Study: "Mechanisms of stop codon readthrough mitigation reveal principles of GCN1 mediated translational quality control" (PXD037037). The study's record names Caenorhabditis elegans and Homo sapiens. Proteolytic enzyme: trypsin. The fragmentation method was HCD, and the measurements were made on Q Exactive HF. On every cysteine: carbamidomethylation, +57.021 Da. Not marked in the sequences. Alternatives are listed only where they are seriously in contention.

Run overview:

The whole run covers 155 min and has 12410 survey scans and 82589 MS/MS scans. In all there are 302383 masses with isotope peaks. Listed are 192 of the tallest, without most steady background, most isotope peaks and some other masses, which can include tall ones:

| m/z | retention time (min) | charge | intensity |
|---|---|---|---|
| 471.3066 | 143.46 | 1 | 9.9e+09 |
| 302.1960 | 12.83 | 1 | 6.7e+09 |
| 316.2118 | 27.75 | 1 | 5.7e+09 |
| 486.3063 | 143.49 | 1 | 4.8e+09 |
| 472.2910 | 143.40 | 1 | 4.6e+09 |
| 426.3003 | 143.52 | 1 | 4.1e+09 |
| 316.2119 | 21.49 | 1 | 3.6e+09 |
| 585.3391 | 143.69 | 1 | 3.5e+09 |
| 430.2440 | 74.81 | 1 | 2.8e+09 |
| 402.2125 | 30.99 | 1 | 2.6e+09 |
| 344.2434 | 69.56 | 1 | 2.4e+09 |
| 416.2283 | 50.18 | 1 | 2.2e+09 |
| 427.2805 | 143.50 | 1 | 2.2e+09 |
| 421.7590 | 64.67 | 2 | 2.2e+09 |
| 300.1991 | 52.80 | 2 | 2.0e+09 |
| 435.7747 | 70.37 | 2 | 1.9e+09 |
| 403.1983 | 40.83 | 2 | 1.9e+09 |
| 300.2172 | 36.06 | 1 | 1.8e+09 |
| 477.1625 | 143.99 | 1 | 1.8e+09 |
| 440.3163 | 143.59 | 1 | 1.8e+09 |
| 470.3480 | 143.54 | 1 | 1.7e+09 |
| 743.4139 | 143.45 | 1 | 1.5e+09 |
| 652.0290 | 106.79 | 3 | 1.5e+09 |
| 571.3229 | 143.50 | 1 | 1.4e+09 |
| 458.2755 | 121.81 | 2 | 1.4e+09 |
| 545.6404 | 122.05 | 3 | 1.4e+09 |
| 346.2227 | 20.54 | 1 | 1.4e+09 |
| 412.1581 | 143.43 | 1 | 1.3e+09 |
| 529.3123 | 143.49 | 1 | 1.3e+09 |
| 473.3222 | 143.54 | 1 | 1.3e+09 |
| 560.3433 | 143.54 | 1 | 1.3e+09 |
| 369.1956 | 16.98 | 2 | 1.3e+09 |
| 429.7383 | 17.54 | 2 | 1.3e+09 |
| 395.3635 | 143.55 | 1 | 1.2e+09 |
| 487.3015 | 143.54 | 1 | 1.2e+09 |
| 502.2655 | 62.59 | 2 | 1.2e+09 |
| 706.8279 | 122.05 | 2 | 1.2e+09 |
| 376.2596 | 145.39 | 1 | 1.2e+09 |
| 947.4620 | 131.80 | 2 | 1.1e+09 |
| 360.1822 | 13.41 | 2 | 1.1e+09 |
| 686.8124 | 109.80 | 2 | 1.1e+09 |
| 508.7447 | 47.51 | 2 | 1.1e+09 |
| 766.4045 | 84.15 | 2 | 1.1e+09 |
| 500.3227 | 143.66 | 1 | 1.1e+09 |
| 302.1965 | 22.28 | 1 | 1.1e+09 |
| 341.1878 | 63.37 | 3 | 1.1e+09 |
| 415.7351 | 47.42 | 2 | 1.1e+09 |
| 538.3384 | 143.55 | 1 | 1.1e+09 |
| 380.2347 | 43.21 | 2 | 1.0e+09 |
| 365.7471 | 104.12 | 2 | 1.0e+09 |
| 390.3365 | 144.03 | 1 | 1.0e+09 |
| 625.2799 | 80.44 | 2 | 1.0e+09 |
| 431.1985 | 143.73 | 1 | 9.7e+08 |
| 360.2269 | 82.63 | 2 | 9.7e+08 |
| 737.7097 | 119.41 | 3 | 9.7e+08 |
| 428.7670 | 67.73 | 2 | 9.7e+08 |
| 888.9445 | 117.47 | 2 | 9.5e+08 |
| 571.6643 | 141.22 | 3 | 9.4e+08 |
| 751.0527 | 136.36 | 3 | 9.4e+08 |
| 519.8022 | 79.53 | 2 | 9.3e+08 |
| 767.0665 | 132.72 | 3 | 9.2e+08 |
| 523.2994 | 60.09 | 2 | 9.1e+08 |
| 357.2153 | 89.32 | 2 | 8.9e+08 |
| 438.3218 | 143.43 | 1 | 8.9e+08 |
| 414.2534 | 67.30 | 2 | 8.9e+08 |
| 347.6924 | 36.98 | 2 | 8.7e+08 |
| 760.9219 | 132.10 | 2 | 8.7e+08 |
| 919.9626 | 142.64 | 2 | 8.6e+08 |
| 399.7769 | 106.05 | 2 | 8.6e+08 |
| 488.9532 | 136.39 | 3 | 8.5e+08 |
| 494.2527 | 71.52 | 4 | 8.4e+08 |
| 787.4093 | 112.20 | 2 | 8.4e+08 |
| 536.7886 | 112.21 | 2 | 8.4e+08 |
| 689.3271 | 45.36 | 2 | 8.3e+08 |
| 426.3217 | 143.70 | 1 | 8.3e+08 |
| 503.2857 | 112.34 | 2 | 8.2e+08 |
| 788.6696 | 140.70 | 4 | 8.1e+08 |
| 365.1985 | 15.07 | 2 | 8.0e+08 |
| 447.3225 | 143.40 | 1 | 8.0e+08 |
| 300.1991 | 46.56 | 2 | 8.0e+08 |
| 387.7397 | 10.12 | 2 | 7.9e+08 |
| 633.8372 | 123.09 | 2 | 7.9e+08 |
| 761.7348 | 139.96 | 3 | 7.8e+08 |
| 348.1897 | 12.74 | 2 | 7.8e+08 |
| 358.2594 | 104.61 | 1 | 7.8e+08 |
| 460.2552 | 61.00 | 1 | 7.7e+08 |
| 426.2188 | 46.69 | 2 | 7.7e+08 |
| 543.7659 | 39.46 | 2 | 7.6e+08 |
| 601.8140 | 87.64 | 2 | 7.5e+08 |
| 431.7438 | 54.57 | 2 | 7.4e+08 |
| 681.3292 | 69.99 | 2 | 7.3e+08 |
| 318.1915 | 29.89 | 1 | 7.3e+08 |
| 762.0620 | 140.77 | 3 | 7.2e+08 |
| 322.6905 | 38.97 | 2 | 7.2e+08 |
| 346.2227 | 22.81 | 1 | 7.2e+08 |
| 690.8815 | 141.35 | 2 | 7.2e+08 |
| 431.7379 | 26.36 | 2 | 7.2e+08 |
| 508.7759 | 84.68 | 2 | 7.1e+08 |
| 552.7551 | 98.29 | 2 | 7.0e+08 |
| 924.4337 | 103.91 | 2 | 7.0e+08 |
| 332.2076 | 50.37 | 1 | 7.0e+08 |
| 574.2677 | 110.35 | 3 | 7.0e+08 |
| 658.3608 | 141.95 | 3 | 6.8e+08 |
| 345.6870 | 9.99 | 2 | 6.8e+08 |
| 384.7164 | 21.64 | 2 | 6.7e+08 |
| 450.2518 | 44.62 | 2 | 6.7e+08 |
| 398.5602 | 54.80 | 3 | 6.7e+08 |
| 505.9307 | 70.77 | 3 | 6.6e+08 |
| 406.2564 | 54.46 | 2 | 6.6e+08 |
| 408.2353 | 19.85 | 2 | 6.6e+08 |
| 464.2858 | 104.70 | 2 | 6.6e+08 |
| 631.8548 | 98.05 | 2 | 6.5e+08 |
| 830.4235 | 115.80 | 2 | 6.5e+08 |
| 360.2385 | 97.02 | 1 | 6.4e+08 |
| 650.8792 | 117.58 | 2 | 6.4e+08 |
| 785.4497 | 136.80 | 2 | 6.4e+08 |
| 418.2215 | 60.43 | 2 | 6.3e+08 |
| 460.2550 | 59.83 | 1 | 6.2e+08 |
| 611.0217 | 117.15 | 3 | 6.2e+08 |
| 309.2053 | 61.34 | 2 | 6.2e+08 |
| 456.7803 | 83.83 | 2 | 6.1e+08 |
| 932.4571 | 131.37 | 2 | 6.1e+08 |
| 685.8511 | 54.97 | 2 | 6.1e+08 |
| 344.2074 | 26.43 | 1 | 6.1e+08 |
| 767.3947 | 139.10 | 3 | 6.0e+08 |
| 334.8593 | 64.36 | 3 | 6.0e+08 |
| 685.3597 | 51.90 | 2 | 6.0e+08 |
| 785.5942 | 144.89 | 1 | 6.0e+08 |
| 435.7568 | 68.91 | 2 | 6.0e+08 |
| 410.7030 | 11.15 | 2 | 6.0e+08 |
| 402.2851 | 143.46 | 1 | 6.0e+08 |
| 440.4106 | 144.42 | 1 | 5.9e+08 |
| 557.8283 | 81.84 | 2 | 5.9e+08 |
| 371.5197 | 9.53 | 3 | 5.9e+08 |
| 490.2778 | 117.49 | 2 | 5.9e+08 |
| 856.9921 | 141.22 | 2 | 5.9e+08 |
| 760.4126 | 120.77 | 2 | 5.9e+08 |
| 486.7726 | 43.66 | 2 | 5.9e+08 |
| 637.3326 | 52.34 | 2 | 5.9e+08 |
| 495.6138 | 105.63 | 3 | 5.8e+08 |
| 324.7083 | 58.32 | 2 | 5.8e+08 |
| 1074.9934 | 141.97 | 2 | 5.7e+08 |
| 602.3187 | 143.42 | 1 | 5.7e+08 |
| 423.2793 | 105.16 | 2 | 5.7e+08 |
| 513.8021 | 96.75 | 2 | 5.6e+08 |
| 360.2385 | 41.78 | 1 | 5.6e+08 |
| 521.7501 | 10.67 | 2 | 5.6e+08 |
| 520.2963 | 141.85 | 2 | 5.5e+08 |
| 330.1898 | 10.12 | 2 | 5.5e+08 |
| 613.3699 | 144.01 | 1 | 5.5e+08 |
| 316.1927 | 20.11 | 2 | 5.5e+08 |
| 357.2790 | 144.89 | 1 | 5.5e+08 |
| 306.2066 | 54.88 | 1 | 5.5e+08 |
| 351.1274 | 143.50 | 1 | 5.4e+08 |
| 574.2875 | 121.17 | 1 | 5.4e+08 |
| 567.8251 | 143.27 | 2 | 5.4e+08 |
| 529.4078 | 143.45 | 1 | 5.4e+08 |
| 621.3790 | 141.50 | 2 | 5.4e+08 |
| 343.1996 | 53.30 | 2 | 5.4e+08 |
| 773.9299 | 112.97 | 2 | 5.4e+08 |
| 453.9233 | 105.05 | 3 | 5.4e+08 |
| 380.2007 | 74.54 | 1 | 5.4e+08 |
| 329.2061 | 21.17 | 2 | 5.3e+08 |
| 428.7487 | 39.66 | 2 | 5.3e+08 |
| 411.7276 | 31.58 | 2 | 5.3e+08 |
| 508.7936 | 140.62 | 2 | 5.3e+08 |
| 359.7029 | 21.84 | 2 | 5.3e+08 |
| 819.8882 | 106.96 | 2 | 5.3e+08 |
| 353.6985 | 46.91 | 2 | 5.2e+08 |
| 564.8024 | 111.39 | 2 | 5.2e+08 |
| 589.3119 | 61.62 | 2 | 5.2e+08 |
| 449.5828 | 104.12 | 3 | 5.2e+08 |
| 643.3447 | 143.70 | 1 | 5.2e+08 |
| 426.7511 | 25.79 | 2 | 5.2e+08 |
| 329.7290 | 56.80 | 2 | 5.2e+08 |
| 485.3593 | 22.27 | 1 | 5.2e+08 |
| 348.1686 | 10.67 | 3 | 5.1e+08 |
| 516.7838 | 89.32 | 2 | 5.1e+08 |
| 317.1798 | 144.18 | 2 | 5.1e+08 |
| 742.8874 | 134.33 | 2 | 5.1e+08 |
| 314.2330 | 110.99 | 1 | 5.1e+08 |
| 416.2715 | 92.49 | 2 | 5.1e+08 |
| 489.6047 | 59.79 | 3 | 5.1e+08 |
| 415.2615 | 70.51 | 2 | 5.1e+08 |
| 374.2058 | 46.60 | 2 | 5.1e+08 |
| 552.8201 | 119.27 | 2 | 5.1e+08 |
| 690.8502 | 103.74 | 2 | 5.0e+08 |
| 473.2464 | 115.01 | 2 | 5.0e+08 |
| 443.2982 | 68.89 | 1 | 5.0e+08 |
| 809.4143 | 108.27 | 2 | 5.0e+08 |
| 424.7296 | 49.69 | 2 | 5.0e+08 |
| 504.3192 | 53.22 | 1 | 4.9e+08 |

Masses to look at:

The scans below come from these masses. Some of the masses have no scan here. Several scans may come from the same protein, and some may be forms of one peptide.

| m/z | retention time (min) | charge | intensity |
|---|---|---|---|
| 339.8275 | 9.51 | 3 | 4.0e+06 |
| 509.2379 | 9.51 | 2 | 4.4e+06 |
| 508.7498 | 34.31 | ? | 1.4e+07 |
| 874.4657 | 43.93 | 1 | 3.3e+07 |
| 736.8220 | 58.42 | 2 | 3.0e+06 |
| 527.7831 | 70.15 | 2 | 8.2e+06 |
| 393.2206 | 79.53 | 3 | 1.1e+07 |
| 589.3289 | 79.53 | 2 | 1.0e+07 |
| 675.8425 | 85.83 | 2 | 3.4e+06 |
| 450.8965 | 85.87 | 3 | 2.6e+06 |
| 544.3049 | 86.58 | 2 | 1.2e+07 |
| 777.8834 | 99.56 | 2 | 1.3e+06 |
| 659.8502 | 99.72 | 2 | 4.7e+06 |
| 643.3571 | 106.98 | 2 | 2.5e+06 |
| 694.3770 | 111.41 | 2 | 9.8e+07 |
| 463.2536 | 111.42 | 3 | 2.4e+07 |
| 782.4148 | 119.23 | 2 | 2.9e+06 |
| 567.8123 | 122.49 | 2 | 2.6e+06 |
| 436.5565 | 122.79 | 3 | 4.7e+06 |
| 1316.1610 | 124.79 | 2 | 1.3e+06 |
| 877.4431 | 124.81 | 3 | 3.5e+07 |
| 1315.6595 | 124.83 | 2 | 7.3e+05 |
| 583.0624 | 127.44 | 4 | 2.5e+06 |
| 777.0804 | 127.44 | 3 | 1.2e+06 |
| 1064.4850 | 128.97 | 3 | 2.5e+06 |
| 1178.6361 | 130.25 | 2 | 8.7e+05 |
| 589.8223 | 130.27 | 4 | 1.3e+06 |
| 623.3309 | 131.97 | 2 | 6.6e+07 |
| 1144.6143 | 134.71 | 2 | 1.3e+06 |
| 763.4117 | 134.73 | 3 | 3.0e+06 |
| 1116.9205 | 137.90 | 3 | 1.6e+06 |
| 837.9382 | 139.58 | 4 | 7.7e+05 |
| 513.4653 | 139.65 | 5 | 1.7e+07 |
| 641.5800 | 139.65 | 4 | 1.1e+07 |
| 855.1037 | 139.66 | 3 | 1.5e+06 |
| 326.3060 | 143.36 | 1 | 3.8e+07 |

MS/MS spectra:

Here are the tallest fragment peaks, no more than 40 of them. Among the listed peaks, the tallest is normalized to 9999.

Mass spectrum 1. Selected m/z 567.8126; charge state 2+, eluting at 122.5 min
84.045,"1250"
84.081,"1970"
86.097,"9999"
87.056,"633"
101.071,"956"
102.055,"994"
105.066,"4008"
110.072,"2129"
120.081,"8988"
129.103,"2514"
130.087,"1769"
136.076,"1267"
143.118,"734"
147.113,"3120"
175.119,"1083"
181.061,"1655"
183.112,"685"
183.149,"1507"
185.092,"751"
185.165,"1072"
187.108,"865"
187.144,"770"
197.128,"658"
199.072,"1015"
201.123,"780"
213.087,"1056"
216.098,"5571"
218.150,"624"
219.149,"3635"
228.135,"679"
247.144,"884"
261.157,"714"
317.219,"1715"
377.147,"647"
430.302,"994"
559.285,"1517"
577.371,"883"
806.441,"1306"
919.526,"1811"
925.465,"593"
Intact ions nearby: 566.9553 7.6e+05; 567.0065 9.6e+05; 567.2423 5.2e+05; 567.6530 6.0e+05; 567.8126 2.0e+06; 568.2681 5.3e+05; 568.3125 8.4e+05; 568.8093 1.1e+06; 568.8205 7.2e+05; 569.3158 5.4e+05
Top candidate: SQLNDFLGIK (99%)
Labelled peaks:
  84.045 immonium Q-NH3
  84.081 immonium K-NH3
  86.097 immonium L/I
  87.056 immonium N
  101.071 immonium Q
  120.081 immonium F
  129.103 y1-H2O
  130.087 y1-NH3
  147.113 y1
  199.072 b2-NH3
  216.098 b2
  228.135 internal LN
  317.219 y3
  377.147 internal NDF
  430.302 y4
  577.371 y5
  806.441 y7
  919.526 y8

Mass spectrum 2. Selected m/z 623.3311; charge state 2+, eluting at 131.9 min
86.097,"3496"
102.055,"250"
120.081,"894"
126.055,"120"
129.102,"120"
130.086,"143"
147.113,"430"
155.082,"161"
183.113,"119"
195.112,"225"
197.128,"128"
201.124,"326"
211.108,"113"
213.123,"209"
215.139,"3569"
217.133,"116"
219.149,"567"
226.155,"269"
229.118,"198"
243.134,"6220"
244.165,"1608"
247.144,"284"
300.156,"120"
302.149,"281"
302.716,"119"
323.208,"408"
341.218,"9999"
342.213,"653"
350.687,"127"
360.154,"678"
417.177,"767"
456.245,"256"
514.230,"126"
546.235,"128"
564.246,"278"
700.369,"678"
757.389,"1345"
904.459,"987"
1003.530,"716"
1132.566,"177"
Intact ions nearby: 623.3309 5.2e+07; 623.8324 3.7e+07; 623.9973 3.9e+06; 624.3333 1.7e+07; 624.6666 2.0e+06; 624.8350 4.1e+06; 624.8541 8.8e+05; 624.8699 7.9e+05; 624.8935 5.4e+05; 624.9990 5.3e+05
Top candidate: IEVFGPFDPPK (99%)
Labelled peaks:
  86.097 immonium L/I
  102.055 immonium E
  120.081 immonium F
  129.102 y1-H2O
  130.086 y1-NH3
  147.113 y1
  155.082 internal GP
  195.112 internal PP
  201.124 internal EV-CO
  211.108 internal EV-H2O
  215.139 a2
  219.149 internal VF-CO
  226.155 y2-H2O
  229.118 internal EV
  243.134 b2
  244.165 y2
  247.144 internal VF
  302.149 internal FGP
  323.208 y3-H2O
  341.218 y3
  350.687 y6²⁺
  360.154 internal PFD
  417.177 internal GPFD
  456.245 y4
  700.369 y6
  757.389 y7
  904.459 y8
  1003.530 y9
  1132.566 y10

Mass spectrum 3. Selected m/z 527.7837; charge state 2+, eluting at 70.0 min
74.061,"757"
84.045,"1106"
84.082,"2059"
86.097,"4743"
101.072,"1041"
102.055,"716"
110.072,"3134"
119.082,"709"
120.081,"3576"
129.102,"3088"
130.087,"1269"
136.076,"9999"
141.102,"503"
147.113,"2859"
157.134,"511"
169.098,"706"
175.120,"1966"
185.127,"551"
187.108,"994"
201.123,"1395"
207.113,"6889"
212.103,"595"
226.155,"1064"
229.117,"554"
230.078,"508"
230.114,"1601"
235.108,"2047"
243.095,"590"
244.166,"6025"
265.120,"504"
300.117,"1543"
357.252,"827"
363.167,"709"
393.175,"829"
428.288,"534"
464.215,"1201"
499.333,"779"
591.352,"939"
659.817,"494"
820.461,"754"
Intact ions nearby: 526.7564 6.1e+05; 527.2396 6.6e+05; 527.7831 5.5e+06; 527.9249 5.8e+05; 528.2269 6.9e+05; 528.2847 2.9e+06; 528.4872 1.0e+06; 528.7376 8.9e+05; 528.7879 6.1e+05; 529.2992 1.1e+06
Top candidate: FSTQPFSLK (40%)
Labelled peaks:
  74.061 immonium T
  84.045 immonium Q-NH3
  84.082 immonium K-NH3
  86.097 immonium L/I
  101.072 immonium Q
  120.081 immonium F
  129.102 y1-H2O
  130.087 y1-NH3
  147.113 y1
  207.113 a2
  235.108 b2
  464.215 b4
  591.352 y5
  820.461 y7

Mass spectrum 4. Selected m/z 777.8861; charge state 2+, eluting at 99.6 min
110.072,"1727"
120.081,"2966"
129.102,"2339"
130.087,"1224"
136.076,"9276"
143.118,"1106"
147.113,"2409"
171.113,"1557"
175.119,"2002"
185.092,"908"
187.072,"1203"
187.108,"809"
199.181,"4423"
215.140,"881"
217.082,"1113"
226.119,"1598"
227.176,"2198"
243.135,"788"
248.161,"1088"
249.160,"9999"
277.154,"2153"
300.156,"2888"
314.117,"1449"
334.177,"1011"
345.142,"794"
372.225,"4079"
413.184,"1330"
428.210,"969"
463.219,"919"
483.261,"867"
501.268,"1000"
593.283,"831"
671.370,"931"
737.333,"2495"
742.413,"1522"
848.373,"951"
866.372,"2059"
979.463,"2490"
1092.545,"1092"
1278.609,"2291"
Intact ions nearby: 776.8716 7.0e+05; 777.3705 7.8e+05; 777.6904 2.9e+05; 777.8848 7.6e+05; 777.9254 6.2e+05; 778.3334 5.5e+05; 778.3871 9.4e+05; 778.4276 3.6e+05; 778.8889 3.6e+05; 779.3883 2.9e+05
Top candidate: YIGELLEGSTDETK (99%)
Labelled peaks:
  129.102 y1-H2O
  130.087 y1-NH3
  136.076 immonium Y
  143.118 internal IG-CO
  147.113 y1
  171.113 internal IG
  187.072 internal GE
  215.140 internal EL-CO
  217.082 internal TD
  243.135 internal EL
  248.161 y2
  249.160 a2
  277.154 b2
  300.156 internal IGE
  334.177 b3
  463.219 b4
  593.283 y5
  737.333 y7
  848.373 y8-H2O
  866.372 y8
  979.463 y9
  1092.545 y10
  1278.609 y12
Likely also present: LITDQEIAAVEPQK, 2+, precursor 777.92. Ions: b2 227.176, y3 372.225, y4 501.268, y6 671.370, y7 742.413

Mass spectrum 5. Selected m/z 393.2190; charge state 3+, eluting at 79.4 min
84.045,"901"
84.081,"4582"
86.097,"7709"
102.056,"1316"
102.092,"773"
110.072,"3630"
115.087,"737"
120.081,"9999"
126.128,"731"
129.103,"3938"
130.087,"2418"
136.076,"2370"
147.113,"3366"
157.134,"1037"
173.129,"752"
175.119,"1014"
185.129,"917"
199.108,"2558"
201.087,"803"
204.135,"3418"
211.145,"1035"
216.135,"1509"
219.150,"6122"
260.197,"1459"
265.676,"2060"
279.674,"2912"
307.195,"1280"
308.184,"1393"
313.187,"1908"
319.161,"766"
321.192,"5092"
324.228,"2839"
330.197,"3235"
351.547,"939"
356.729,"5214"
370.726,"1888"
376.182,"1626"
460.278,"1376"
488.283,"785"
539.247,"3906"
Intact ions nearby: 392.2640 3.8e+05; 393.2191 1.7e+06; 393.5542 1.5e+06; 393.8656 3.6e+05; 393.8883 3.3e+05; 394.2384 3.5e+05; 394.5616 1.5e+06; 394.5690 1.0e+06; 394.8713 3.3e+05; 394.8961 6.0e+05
Top candidate: KFEAEIAELK (65%)
Labelled peaks:
  84.045 immonium E-H2O
  84.081 immonium K-NH3
  86.097 immonium L/I
  102.056 immonium E
  120.081 immonium F
  129.103 y1-H2O
  130.087 y1-NH3
  147.113 y1
  260.197 y2
  460.278 y4

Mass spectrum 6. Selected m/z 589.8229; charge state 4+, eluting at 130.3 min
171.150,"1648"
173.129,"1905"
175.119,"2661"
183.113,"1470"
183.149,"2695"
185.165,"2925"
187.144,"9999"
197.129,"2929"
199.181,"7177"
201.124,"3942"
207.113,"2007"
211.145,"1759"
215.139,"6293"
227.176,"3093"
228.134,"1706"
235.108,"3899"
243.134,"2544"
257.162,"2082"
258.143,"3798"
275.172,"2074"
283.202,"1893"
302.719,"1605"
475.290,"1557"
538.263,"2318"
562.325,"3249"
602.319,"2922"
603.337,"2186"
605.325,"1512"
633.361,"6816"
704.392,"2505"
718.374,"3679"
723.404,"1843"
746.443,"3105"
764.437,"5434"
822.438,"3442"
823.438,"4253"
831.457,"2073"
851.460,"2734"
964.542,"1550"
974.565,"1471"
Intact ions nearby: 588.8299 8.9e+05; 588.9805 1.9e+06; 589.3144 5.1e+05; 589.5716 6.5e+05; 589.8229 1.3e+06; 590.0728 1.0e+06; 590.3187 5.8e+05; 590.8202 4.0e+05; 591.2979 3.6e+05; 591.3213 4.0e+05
Top candidate: LIVTHEAPISSGFGAEIASTVQK with an M+1 precursor (90%)
Labelled peaks:
  199.181 a2
  227.176 b2
  257.162 y2-H2O
  258.143 y2-NH3
  275.172 y2
  475.290 y4
  562.325 y5
  603.337 b12²⁺
  633.361 y6
  746.443 y7
  764.437 b7
  823.438 y17-NH3²⁺
  974.565 b9

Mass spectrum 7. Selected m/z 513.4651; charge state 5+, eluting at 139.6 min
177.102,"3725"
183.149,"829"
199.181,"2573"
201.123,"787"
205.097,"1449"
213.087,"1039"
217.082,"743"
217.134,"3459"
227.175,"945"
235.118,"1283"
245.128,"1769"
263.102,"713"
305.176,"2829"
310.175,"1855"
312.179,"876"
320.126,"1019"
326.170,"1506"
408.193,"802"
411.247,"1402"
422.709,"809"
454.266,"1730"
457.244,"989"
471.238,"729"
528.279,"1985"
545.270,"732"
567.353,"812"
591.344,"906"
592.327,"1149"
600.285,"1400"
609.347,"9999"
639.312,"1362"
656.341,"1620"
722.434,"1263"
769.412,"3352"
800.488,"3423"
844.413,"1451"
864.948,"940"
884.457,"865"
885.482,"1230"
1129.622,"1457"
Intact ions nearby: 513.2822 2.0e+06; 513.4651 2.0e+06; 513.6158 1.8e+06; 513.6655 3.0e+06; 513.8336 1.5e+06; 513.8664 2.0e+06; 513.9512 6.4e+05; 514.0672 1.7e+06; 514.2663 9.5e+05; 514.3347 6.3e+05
Top candidate: VAGFDTPFPHVHEPFYLPTVHR (90%)
Labelled peaks:
  305.176 y5²⁺
  312.179 y2
  320.126 internal GFD
  408.193 internal PFY
  411.247 y3
  591.344 y5-H2O
  592.327 y5-NH3
  609.347 y5
  722.434 y6
  864.948 y14²⁺
  885.482 y7
  1129.622 y9
Likely also present: KLPDISDLQAFYK, 3+, precursor 513.28. Ions: y2 310.175, b4 454.266, y3 457.244, y4 528.279, b5 567.353, y5 656.341, b7 769.412, y7 884.457

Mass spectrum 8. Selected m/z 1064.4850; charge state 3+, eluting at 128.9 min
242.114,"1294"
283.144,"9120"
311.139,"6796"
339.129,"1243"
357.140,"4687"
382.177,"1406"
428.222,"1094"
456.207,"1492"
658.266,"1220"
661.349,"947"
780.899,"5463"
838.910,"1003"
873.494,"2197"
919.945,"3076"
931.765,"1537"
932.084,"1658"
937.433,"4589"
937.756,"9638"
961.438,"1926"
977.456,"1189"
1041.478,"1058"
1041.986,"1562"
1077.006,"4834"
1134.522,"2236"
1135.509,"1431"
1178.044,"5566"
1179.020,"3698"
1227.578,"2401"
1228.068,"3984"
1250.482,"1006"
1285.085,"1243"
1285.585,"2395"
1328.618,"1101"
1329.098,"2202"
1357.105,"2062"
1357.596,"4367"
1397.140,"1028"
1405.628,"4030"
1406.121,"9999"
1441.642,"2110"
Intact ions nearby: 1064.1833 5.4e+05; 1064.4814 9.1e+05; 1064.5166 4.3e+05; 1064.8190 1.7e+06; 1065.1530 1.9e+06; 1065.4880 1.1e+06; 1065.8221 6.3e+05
Top candidate: YFAPGSDVSDAQDYDGGRQSSDIVAWASAR (99%)
Labelled peaks:
  242.114 internal PGS
  283.144 a2
  311.139 b2
  357.140 internal PGSD
  382.177 b3
  456.207 internal PGSDV
  661.349 y6
  780.899 y15²⁺
  873.494 y8
  919.945 y17²⁺
  937.433 y27³⁺
  977.456 y18²⁺
  1041.478 y19²⁺
  1041.986 y19²⁺ isotope
  1077.006 y20²⁺
  1134.522 y21²⁺
  1178.044 y22²⁺
  1227.578 y23²⁺
  1285.085 y24²⁺
  1285.585 y24²⁺ isotope
  1328.618 y25²⁺
  1357.105 y26²⁺
  1357.596 y26²⁺ isotope
  1397.140 y27-NH3²⁺
  1405.628 y27²⁺
  1406.121 y27²⁺ isotope

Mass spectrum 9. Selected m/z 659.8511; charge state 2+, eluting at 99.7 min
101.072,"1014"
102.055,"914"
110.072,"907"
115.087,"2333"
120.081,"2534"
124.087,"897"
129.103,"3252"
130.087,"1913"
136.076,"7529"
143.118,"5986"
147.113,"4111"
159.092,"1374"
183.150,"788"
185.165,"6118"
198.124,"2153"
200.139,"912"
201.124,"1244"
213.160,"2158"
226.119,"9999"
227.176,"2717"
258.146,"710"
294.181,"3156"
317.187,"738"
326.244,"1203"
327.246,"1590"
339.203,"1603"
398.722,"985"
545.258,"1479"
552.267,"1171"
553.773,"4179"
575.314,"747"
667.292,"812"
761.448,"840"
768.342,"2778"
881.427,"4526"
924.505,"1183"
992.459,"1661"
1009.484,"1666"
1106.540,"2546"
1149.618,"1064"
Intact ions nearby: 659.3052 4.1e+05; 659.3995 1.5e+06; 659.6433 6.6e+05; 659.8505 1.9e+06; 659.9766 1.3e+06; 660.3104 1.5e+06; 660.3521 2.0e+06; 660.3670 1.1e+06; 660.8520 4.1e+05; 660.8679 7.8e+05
Top candidate: IVPQITDEEFK (99%)
Labelled peaks:
  101.072 immonium Q
  102.055 immonium E
  120.081 immonium F
  129.103 y1-H2O
  130.087 y1-NH3
  147.113 y1
  185.165 a2
  198.124 internal PQ-CO
  213.160 b2
  226.119 internal PQ
  294.181 y2
  339.203 internal PQI
  545.258 y9-NH3²⁺
  552.267 y4
  553.773 y9²⁺
  667.292 y5
  768.342 y6
  881.427 y7
  992.459 y8-NH3
  1009.484 y8
  1106.540 y9

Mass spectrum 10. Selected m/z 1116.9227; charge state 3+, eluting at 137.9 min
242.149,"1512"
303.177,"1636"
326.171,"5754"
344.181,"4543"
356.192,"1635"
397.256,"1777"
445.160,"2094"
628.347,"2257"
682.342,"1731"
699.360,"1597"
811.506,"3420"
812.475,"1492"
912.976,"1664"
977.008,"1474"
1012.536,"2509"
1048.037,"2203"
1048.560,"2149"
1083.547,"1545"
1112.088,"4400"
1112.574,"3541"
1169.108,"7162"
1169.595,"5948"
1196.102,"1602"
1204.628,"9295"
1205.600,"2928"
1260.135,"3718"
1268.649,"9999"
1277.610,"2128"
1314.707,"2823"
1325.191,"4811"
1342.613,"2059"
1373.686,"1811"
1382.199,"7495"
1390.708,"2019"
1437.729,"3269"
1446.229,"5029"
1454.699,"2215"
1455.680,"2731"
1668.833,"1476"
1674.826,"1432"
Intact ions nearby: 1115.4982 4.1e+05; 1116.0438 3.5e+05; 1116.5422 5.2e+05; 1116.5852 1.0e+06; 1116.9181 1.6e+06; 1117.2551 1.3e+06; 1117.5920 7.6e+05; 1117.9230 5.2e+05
Top candidate: ITEIQNLQANGAAAQRPEQPNYEPELLALR with an M+1 precursor (99%)
Labelled peaks:
  242.149 internal IQ
  326.171 b3-H2O
  344.181 b3
  356.192 internal IQN
  397.256 y7-H2O²⁺
  682.342 b6-NH3
  699.360 b6
  811.506 y7
  912.976 y15²⁺
  977.008 y16²⁺
  1012.536 y17²⁺
  1048.037 y18²⁺
  1083.547 y19²⁺
  1112.088 y20²⁺
  1169.108 y21²⁺
  1196.102 b22-NH3²⁺
  1204.628 y22²⁺
  1260.135 b23-H2O²⁺
  1268.649 y23²⁺
  1314.707 y11
  1325.191 y24²⁺
  1373.686 y25-NH3²⁺
  1382.199 y25²⁺
  1437.729 y26-NH3²⁺
  1446.229 y26²⁺
  1668.833 y14

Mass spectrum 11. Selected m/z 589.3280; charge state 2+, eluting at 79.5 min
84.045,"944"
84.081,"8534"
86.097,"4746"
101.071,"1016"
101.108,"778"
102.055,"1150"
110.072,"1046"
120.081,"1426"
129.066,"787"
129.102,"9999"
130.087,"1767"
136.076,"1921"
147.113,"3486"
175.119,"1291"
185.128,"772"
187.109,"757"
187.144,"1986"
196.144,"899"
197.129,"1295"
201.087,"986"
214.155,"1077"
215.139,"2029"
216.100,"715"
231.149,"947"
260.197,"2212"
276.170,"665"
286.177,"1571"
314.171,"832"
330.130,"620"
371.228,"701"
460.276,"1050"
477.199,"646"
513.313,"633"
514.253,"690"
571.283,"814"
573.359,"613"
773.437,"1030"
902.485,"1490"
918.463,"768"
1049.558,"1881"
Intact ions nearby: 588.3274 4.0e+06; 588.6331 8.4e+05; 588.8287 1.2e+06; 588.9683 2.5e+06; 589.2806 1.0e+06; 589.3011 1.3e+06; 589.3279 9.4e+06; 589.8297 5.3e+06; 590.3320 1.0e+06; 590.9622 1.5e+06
Top candidate: KFEAEIAELK (99%)
Labelled peaks:
  84.045 immonium E-H2O
  84.081 immonium K-NH3
  86.097 immonium L/I
  101.108 a1
  102.055 immonium E
  120.081 immonium F
  129.102 y1-H2O
  130.087 y1-NH3
  147.113 y1
  260.197 y2
  276.170 b2
  314.171 internal AEI
  330.130 internal EAE
  371.228 y3-H2O
  460.276 y4
  477.199 internal FEAE
  573.359 y5
  773.437 y7
  902.485 y8
  918.463 b8
  1049.558 y9

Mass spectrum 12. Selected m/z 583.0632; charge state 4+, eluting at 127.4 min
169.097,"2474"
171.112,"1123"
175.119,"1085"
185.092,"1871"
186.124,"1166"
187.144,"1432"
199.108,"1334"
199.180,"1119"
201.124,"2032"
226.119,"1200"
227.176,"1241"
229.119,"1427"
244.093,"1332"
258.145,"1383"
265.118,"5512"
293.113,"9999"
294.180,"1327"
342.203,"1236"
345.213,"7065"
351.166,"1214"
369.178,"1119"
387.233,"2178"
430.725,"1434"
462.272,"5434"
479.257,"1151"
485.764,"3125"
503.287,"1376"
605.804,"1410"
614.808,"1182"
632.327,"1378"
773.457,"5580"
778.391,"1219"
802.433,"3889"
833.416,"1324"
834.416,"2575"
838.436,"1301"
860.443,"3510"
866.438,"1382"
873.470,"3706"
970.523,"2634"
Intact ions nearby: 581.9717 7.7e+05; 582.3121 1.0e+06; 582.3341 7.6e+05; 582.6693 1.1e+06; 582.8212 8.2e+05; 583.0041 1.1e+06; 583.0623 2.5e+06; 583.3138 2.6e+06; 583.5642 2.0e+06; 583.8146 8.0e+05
Top candidate: KAHFTFQPSTTLPAGLENLEK (90%)
Labelled peaks:
  226.119 internal PAG
  258.145 y2-H2O
  430.725 b7²⁺
  479.257 b8²⁺
  485.764 y9²⁺
  503.287 y4
  614.808 b11-H2O²⁺
  632.327 y5
  802.433 y7
  860.443 b7
  873.470 y8
  970.523 y9

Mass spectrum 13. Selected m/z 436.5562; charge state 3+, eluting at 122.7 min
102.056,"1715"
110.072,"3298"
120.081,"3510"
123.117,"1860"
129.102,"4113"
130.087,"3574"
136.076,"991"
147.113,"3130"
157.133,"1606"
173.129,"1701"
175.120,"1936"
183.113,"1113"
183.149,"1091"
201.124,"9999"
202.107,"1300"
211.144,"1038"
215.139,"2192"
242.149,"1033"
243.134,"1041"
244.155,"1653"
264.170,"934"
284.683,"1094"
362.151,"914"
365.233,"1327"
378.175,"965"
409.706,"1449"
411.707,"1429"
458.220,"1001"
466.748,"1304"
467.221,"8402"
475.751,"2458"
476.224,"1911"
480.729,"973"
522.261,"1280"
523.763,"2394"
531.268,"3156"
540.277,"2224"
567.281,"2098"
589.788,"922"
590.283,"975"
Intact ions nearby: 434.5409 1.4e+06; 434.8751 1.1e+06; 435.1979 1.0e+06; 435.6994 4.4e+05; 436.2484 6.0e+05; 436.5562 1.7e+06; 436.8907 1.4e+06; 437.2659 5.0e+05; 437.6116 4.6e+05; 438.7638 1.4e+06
Top candidate: unassigned

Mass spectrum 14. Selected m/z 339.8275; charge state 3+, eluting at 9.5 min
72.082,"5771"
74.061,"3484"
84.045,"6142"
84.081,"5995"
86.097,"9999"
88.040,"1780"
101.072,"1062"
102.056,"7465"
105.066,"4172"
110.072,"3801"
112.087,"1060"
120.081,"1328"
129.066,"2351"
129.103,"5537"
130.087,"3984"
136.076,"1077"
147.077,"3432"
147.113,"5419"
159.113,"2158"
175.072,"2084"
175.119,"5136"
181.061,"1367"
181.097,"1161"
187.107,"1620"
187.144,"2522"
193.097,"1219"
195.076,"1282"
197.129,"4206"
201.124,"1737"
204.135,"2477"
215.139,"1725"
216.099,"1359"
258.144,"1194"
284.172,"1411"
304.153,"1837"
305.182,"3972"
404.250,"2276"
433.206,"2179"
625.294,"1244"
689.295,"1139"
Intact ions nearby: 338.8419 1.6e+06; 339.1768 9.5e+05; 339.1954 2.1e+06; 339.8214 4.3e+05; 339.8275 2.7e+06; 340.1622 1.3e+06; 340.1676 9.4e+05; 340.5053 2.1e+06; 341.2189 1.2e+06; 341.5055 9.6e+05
Top candidate: SQIEM[+15.9949]EHK (85%); else EKAEM[+15.9949]EHK (5%)
The evidence is split between these peptides.
Labelled peaks, taking the likeliest candidate:
  74.061 y1²⁺
  84.045 immonium E-H2O
  84.081 immonium K-NH3
  86.097 immonium L/I
  101.072 immonium Q
  102.056 immonium E
  110.072 immonium H
  129.103 y1-H2O
  130.087 y1-NH3
  147.113 y1
  216.099 b2
  284.172 y2
  625.294 y5-CH4SO
  689.295 y5

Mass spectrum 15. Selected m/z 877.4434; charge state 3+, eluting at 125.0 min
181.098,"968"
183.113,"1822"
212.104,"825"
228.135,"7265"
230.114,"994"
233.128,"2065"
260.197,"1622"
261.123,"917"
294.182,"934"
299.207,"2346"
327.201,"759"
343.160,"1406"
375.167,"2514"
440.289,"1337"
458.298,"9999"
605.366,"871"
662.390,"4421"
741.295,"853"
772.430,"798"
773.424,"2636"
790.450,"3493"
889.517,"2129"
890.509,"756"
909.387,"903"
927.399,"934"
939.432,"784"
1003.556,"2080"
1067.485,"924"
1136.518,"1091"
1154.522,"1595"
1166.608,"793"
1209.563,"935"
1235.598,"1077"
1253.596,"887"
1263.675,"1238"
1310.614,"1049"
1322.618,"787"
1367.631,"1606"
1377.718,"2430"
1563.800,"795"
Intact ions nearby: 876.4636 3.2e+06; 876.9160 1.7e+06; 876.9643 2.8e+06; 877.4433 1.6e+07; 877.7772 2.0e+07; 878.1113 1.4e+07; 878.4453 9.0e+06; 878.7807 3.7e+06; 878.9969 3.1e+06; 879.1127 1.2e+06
Top candidate: VGAVDMTQHQSVGGPYNVQGFPTLK (99%)
Labelled peaks:
  212.104 internal GGP
  228.135 b3
  230.114 internal TQ
  233.128 internal PY-CO
  260.197 y2
  261.123 internal PY
  294.182 y5-H2O²⁺
  299.207 a4
  327.201 b4
  343.160 internal GAVD
  375.167 internal PYN
  440.289 y4-H2O
  458.298 y4
  605.366 y5
  662.390 y6
  772.430 y7-H2O
  773.424 y7-NH3
  790.450 y7
  889.517 y8
  939.432 b9
  1003.556 y9
  1067.485 b10
  1136.518 b11-H2O
  1154.522 b11
  1166.608 y10
  1235.598 b12-H2O
  1253.596 b12
  1263.675 y11
  1310.614 b13
  1367.631 b14
  1377.718 y13
  1563.800 y15

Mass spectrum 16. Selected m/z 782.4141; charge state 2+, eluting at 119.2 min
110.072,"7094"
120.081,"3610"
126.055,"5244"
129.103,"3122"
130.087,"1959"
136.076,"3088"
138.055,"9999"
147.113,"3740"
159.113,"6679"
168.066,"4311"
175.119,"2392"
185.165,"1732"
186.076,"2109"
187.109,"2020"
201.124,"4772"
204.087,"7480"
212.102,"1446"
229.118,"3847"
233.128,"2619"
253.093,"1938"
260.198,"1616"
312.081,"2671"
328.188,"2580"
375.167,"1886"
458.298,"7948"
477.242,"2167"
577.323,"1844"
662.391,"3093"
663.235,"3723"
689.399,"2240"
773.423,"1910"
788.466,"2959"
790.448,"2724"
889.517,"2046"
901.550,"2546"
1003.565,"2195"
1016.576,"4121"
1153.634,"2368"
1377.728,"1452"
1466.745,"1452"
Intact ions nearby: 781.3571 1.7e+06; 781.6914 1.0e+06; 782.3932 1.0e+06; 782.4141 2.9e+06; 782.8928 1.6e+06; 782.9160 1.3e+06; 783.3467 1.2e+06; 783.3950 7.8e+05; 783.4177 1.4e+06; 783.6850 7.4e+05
Relative to scan 15, this peptide measures about 1066.49 Da lighter. The peaks in common include that scan's y2, y4, y6, y7, y8, y9 and y13.
Top candidate: SVGGPYNVQGFPTLK (99%)
Labelled peaks:
  120.081 immonium F
  129.103 y1-H2O
  130.087 y1-NH3
  136.076 immonium Y
  147.113 y1
  159.113 a2
  187.109 b2
  212.102 internal GGP
  260.198 y2
  375.167 internal PYN
  458.298 y4
  662.391 y6
  773.423 y7-NH3
  790.448 y7
  889.517 y8
  1003.565 y9
  1377.728 y13

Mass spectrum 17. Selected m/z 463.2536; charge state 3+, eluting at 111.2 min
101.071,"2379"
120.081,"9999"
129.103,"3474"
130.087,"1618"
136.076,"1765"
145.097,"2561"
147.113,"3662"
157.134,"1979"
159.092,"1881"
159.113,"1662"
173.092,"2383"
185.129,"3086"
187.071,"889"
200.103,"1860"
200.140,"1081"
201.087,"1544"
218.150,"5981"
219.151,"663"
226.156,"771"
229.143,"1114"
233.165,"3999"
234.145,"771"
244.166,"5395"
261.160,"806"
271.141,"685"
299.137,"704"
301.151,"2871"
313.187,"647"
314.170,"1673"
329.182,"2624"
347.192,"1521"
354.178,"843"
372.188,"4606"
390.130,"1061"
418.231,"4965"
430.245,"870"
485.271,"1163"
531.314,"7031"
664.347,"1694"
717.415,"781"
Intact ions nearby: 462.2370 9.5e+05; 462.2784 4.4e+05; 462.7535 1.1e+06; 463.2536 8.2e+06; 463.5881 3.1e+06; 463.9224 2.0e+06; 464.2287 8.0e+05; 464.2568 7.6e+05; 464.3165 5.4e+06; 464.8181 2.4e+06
Top candidate: TAQAIADSVLAEAK (99%)
Labelled peaks:
  101.071 immonium Q
  129.103 y1-H2O
  130.087 y1-NH3
  145.097 a2
  147.113 y1
  157.134 internal AI-CO
  173.092 b2
  185.129 internal AI
  187.071 internal AD
  200.103 internal AQ
  200.140 y2-H2O
  201.087 internal AE
  218.150 y2
  219.151 y2 isotope
  271.141 internal AQA
  301.151 b3
  313.187 internal QAI
  314.170 internal LAE
  329.182 y3-H2O
  347.192 y3
  354.178 b4-H2O
  372.188 b4
  418.231 y4
  485.271 b5
  531.314 y5
  717.415 y7

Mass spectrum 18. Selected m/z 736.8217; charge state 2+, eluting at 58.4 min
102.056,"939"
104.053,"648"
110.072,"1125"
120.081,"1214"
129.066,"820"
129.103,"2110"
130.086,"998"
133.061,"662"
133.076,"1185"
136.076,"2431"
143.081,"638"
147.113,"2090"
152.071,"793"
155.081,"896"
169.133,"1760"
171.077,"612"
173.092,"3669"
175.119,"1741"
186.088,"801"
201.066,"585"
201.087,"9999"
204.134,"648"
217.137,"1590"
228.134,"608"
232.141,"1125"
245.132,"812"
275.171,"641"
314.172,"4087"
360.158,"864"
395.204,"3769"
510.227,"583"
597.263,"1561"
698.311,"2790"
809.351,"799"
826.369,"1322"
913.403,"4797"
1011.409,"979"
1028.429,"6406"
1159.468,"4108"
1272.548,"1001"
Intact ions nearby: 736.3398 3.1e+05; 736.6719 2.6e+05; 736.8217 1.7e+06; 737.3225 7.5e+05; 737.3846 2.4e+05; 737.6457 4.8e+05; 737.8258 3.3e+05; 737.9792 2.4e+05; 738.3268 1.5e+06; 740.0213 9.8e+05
Top candidate: AELMDSQTSDYGR (99%)
Labelled peaks:
  102.056 immonium E
  104.053 immonium M
  136.076 immonium Y
  173.092 a2
  175.119 y1
  201.087 b2
  217.137 internal LM-CO
  232.141 y2
  245.132 internal LM
  314.172 b3
  360.158 internal LMD
  395.204 y3
  510.227 y4
  597.263 y5
  698.311 y6
  826.369 y7
  913.403 y8
  1011.409 y9-NH3
  1028.429 y9
  1159.468 y10
  1272.548 y11

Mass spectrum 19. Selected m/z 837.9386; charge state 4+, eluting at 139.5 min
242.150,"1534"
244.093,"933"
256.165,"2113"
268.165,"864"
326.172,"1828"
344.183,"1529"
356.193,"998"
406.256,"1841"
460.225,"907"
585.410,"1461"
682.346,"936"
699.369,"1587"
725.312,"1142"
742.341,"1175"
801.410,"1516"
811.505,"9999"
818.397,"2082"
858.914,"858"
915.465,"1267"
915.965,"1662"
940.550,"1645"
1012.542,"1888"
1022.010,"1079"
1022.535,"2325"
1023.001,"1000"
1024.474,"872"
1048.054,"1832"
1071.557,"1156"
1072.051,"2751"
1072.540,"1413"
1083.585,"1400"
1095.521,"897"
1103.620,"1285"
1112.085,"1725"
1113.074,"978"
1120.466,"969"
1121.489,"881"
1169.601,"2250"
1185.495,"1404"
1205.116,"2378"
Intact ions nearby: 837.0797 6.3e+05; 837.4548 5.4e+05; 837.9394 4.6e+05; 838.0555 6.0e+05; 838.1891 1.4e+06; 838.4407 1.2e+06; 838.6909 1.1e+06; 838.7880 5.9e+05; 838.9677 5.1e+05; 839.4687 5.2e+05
Top candidate: ITEIQNLQAN[+0.9840]GAAAQRPEQPNYEPELLALR (40%)
Labelled peaks:
  242.150 internal IQ
  244.093 internal AN[+0.9840]G
  326.172 b3-H2O
  344.183 b3
  356.193 internal IQN
  406.256 y7²⁺
  585.410 y5
  682.346 b6-NH3
  699.369 b6
  811.505 y7
  940.550 y8
  1012.542 y17²⁺
  1048.054 y18²⁺
  1083.585 y19²⁺
  1103.620 y9
  1112.085 y20²⁺
  1169.601 y21²⁺
  1205.116 b22²⁺

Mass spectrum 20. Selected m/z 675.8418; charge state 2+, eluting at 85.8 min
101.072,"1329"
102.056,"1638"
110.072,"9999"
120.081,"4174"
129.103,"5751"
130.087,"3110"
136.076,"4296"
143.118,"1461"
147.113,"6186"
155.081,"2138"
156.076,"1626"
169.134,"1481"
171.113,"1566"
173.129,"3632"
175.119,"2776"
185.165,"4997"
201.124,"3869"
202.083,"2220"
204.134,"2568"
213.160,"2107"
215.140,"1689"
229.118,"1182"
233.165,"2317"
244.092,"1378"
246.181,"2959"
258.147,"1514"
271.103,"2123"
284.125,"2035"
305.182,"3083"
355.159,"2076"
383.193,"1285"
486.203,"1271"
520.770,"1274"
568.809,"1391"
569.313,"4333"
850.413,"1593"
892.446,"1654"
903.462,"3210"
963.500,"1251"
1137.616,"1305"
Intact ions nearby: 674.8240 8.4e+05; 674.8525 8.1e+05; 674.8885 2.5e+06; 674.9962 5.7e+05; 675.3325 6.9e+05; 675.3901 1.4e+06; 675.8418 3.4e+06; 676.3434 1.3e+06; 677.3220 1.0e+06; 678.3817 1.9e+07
Top candidate: NSSVISEASDLTK (90%)
Labelled peaks:
  102.056 immonium E
  129.103 y1-H2O
  130.087 y1-NH3
  147.113 y1
  202.083 b2
  271.103 b3-H2O
  850.413 y8
  963.500 y9

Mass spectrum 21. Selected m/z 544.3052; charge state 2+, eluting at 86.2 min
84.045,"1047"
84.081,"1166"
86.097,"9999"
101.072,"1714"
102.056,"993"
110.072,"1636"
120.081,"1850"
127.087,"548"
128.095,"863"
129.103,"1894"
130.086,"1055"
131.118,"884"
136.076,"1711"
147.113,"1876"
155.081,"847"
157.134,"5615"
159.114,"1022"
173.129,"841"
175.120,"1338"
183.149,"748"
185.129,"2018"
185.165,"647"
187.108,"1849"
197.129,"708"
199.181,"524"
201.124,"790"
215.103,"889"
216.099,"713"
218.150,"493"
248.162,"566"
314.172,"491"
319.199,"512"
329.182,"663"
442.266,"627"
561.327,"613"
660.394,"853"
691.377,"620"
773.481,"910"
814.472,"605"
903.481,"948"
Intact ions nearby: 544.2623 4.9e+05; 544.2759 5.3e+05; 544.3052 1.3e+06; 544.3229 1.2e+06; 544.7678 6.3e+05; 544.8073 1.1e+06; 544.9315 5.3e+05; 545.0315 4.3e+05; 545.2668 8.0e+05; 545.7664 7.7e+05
Compared with scan 17, this peptide measures about 300.14 Da lighter. Shared peaks include that scan's y1 and y2. Shifted by that mass: scan 17's b5 to 185.129 (b2 here).
Top candidate: AIADSVLAEAK (65%)
Labelled peaks:
  84.045 immonium E-H2O
  84.081 immonium K-NH3
  86.097 immonium L/I
  102.056 immonium E
  129.103 y1-H2O
  130.086 y1-NH3
  147.113 y1
  157.134 a2
  159.114 internal SV-CO
  185.129 b2
  187.108 internal SV
  201.124 y2-NH3
  218.150 y2
  314.172 internal LAE
  329.182 y3-H2O
  903.481 y9

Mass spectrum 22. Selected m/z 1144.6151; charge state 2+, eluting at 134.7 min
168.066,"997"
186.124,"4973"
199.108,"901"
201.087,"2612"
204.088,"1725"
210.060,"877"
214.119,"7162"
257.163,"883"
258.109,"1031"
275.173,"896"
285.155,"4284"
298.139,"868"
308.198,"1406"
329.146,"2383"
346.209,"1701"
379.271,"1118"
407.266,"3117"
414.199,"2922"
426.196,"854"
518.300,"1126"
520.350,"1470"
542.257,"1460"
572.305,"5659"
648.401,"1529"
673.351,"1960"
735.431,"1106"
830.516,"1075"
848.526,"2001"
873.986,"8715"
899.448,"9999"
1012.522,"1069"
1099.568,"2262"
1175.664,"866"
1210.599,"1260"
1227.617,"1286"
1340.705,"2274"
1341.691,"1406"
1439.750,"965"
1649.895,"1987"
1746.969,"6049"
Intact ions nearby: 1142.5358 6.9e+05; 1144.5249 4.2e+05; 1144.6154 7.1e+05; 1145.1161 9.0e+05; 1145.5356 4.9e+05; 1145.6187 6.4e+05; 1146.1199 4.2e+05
Top candidate: NVAEQPPLVLQSLPETPEAQK (99%)
Labelled peaks:
  186.124 a2
  199.108 internal TP
  201.087 internal AE
  214.119 b2
  257.163 a3
  258.109 internal EQ
  275.173 y2
  285.155 b3
  298.139 internal PEA
  308.198 internal PPL
  329.146 internal AEQ
  346.209 y3
  407.266 internal PPLV
  414.199 b4
  426.196 internal AEQP
  520.350 internal PPLVL
  542.257 b5
  572.305 y5
  673.351 y6
  873.986 y16²⁺
  899.448 y8
  1012.522 y9
  1099.568 y10
  1210.599 y11-NH3
  1227.617 y11
  1340.705 y12
  1649.895 y15
  1746.969 y16

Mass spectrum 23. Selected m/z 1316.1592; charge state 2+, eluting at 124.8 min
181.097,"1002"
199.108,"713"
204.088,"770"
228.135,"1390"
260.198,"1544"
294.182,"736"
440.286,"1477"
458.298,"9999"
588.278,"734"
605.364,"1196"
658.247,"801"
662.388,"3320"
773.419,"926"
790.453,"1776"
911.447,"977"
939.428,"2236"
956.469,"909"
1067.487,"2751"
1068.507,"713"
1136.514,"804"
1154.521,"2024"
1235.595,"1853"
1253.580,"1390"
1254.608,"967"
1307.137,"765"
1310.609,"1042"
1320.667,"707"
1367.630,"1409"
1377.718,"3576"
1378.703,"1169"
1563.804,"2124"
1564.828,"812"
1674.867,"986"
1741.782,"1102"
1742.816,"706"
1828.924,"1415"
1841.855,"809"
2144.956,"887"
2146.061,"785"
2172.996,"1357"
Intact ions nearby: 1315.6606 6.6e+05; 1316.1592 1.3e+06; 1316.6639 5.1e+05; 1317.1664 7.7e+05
Top candidate: VGAVDMTQHQSVGGPYNVQGFPTLK with an M+1 precursor (99%)
Labelled peaks:
  181.097 internal PT-H2O
  199.108 internal PT
  228.135 b3
  260.198 y2
  440.286 y4-H2O
  458.298 y4
  605.364 y5
  662.388 y6
  773.419 y7-NH3
  790.453 y7
  939.428 b9
  1067.487 b10
  1136.514 b11-H2O
  1154.521 b11
  1235.595 b12-H2O
  1253.580 b12
  1307.137 prec-NH3²⁺
  1310.609 b13
  1367.630 b14
  1377.718 y13
  1563.804 y15
  1674.867 y16-NH3
  1741.782 b17
  1828.924 y17
  2172.996 b21

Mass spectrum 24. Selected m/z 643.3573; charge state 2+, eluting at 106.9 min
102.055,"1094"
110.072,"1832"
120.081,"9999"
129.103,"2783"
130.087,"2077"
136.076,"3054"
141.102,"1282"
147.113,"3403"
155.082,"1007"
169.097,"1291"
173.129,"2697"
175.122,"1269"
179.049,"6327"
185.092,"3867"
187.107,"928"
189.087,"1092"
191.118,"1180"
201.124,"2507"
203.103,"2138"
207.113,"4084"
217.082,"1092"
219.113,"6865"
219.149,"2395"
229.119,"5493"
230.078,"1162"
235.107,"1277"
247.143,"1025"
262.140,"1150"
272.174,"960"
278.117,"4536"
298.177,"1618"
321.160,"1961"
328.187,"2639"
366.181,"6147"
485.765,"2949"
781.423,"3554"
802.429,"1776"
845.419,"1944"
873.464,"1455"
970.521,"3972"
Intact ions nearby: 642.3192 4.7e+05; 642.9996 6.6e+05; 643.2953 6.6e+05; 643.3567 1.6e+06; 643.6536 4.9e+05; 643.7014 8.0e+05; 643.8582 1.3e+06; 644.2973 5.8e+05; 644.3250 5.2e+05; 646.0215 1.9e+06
Compared with scan 12, the neutral mass is about 1043.52 Da lighter. Recurring here: scan 12's y7, y8, y9 and y9²⁺.
Top candidate: TTLPAGLENLEK (90%)
Labelled peaks:
  102.055 immonium E
  129.103 y1-H2O
  130.087 y1-NH3
  147.113 y1
  185.092 b2-H2O
  203.103 b2
  298.177 b3-H2O
  485.765 y9²⁺
  802.429 y7
  873.464 y8
  970.521 y9

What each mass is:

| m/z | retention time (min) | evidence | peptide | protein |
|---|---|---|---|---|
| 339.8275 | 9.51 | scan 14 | SQIEM[+15.9949]EHK | DUF4476 domain-containing protein (Q8ITY8) |
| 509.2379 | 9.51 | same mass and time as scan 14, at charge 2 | SQIEM[+15.9949]EHK | DUF4476 domain-containing protein (Q8ITY8) |
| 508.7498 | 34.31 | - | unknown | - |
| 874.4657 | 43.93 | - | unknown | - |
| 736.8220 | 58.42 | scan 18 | AELMDSQTSDYGR | DUF4476 domain-containing protein (Q8ITY8) |
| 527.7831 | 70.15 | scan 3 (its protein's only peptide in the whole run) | FSTQPFSLK (only a guess) | TTLL3, if the peptide is right (rests on one peptide) |
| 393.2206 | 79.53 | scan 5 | KFEAEIAELK (uncertain) | DUF4476 domain-containing protein (Q8ITY8), if the peptide is right |
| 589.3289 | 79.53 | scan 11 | KFEAEIAELK | DUF4476 domain-containing protein (Q8ITY8) |
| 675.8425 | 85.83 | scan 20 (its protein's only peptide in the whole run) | NSSVISEASDLTK | nse-1 (rests on one peptide) |
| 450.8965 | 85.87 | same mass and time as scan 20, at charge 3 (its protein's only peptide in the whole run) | NSSVISEASDLTK | nse-1 (rests on one peptide) |
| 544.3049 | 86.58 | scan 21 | AIADSVLAEAK (uncertain) | pdi-6, if the peptide is right |
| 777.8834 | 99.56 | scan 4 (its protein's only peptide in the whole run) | YIGELLEGSTDETK | C49A9.9 (rests on one peptide) |
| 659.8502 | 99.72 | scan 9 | IVPQITDEEFK | ska-1 |
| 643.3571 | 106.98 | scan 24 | TTLPAGLENLEK | bckd-1b |
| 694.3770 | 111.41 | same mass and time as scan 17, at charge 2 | TAQAIADSVLAEAK | pdi-6 |
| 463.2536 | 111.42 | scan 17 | TAQAIADSVLAEAK | pdi-6 |
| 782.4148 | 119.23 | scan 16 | SVGGPYNVQGFPTLK | pdi-6 |
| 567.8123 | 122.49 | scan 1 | SQLNDFLGIK | ska-1 |
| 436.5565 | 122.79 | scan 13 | unknown | - |
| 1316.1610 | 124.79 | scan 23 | VGAVDMTQHQSVGGPYNVQGFPTLK with an M+1 precursor | pdi-6 |
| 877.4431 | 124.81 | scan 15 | VGAVDMTQHQSVGGPYNVQGFPTLK | pdi-6 |
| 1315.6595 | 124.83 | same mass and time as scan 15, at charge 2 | VGAVDMTQHQSVGGPYNVQGFPTLK | pdi-6 |
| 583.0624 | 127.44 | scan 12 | KAHFTFQPSTTLPAGLENLEK | bckd-1b |
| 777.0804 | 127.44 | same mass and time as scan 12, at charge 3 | KAHFTFQPSTTLPAGLENLEK | bckd-1b |
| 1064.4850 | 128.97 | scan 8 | YFAPGSDVSDAQDYDGGRQSSDIVAWASAR | pdi-6 |
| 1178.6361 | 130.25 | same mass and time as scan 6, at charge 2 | LIVTHEAPISSGFGAEIASTVQK with an M+1 precursor | bckd-1b |
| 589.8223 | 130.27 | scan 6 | LIVTHEAPISSGFGAEIASTVQK with an M+1 precursor | bckd-1b |
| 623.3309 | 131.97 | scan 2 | IEVFGPFDPPK | ndab-2 |
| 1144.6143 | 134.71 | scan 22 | NVAEQPPLVLQSLPETPEAQK | DUF4476 domain-containing protein (Q8ITY8) |
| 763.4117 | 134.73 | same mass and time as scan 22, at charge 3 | NVAEQPPLVLQSLPETPEAQK | DUF4476 domain-containing protein (Q8ITY8) |
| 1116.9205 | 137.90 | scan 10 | ITEIQNLQANGAAAQRPEQPNYEPELLALR with an M+1 precursor | DUF4476 domain-containing protein (Q8ITY8) |
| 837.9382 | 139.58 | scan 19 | ITEIQNLQAN[+0.9840]GAAAQRPEQPNYEPELLALR (only a guess) | DUF4476 domain-containing protein (Q8ITY8), if the peptide is right |
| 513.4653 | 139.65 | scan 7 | VAGFDTPFPHVHEPFYLPTVHR | bckd-1b |
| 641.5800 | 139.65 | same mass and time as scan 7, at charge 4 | VAGFDTPFPHVHEPFYLPTVHR | bckd-1b |
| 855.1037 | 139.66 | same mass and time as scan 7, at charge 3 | VAGFDTPFPHVHEPFYLPTVHR | bckd-1b |
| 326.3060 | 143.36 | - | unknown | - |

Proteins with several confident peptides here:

- Scans 1 and 9: 2 peptides of SKA complex subunit 1 (ska-1, Q9XWS0). These scans cover residues 68-77 and 122-132 of its 243 residues.
- Scans 6, 7, 12 and 24: 4 peptides of 2-oxoisovalerate dehydrogenase subunit beta, mitochondrial (bckd-1b, Q93619). These scans cover residues 22-42, 299-321 and 334-355 of its 366 residues.
- Scans 8, 15, 16, 17 and 23: 4 peptides of Protein disulfide-isomerase A6 homolog (pdi-6, Q11067). These scans cover residues 77-101, 118-131 and 242-271 of its 440 residues. Scan 21 may belong here too.
- Scans 10, 11, 14, 18 and 22: 5 peptides of DUF4476 domain-containing protein (CELE_R148.3, Q8ITY8). These scans cover residues 248-268, 564-593, 664-676, 788-797 and 828-835 of its 1130 residues. Scans 5 and 19 may belong here too.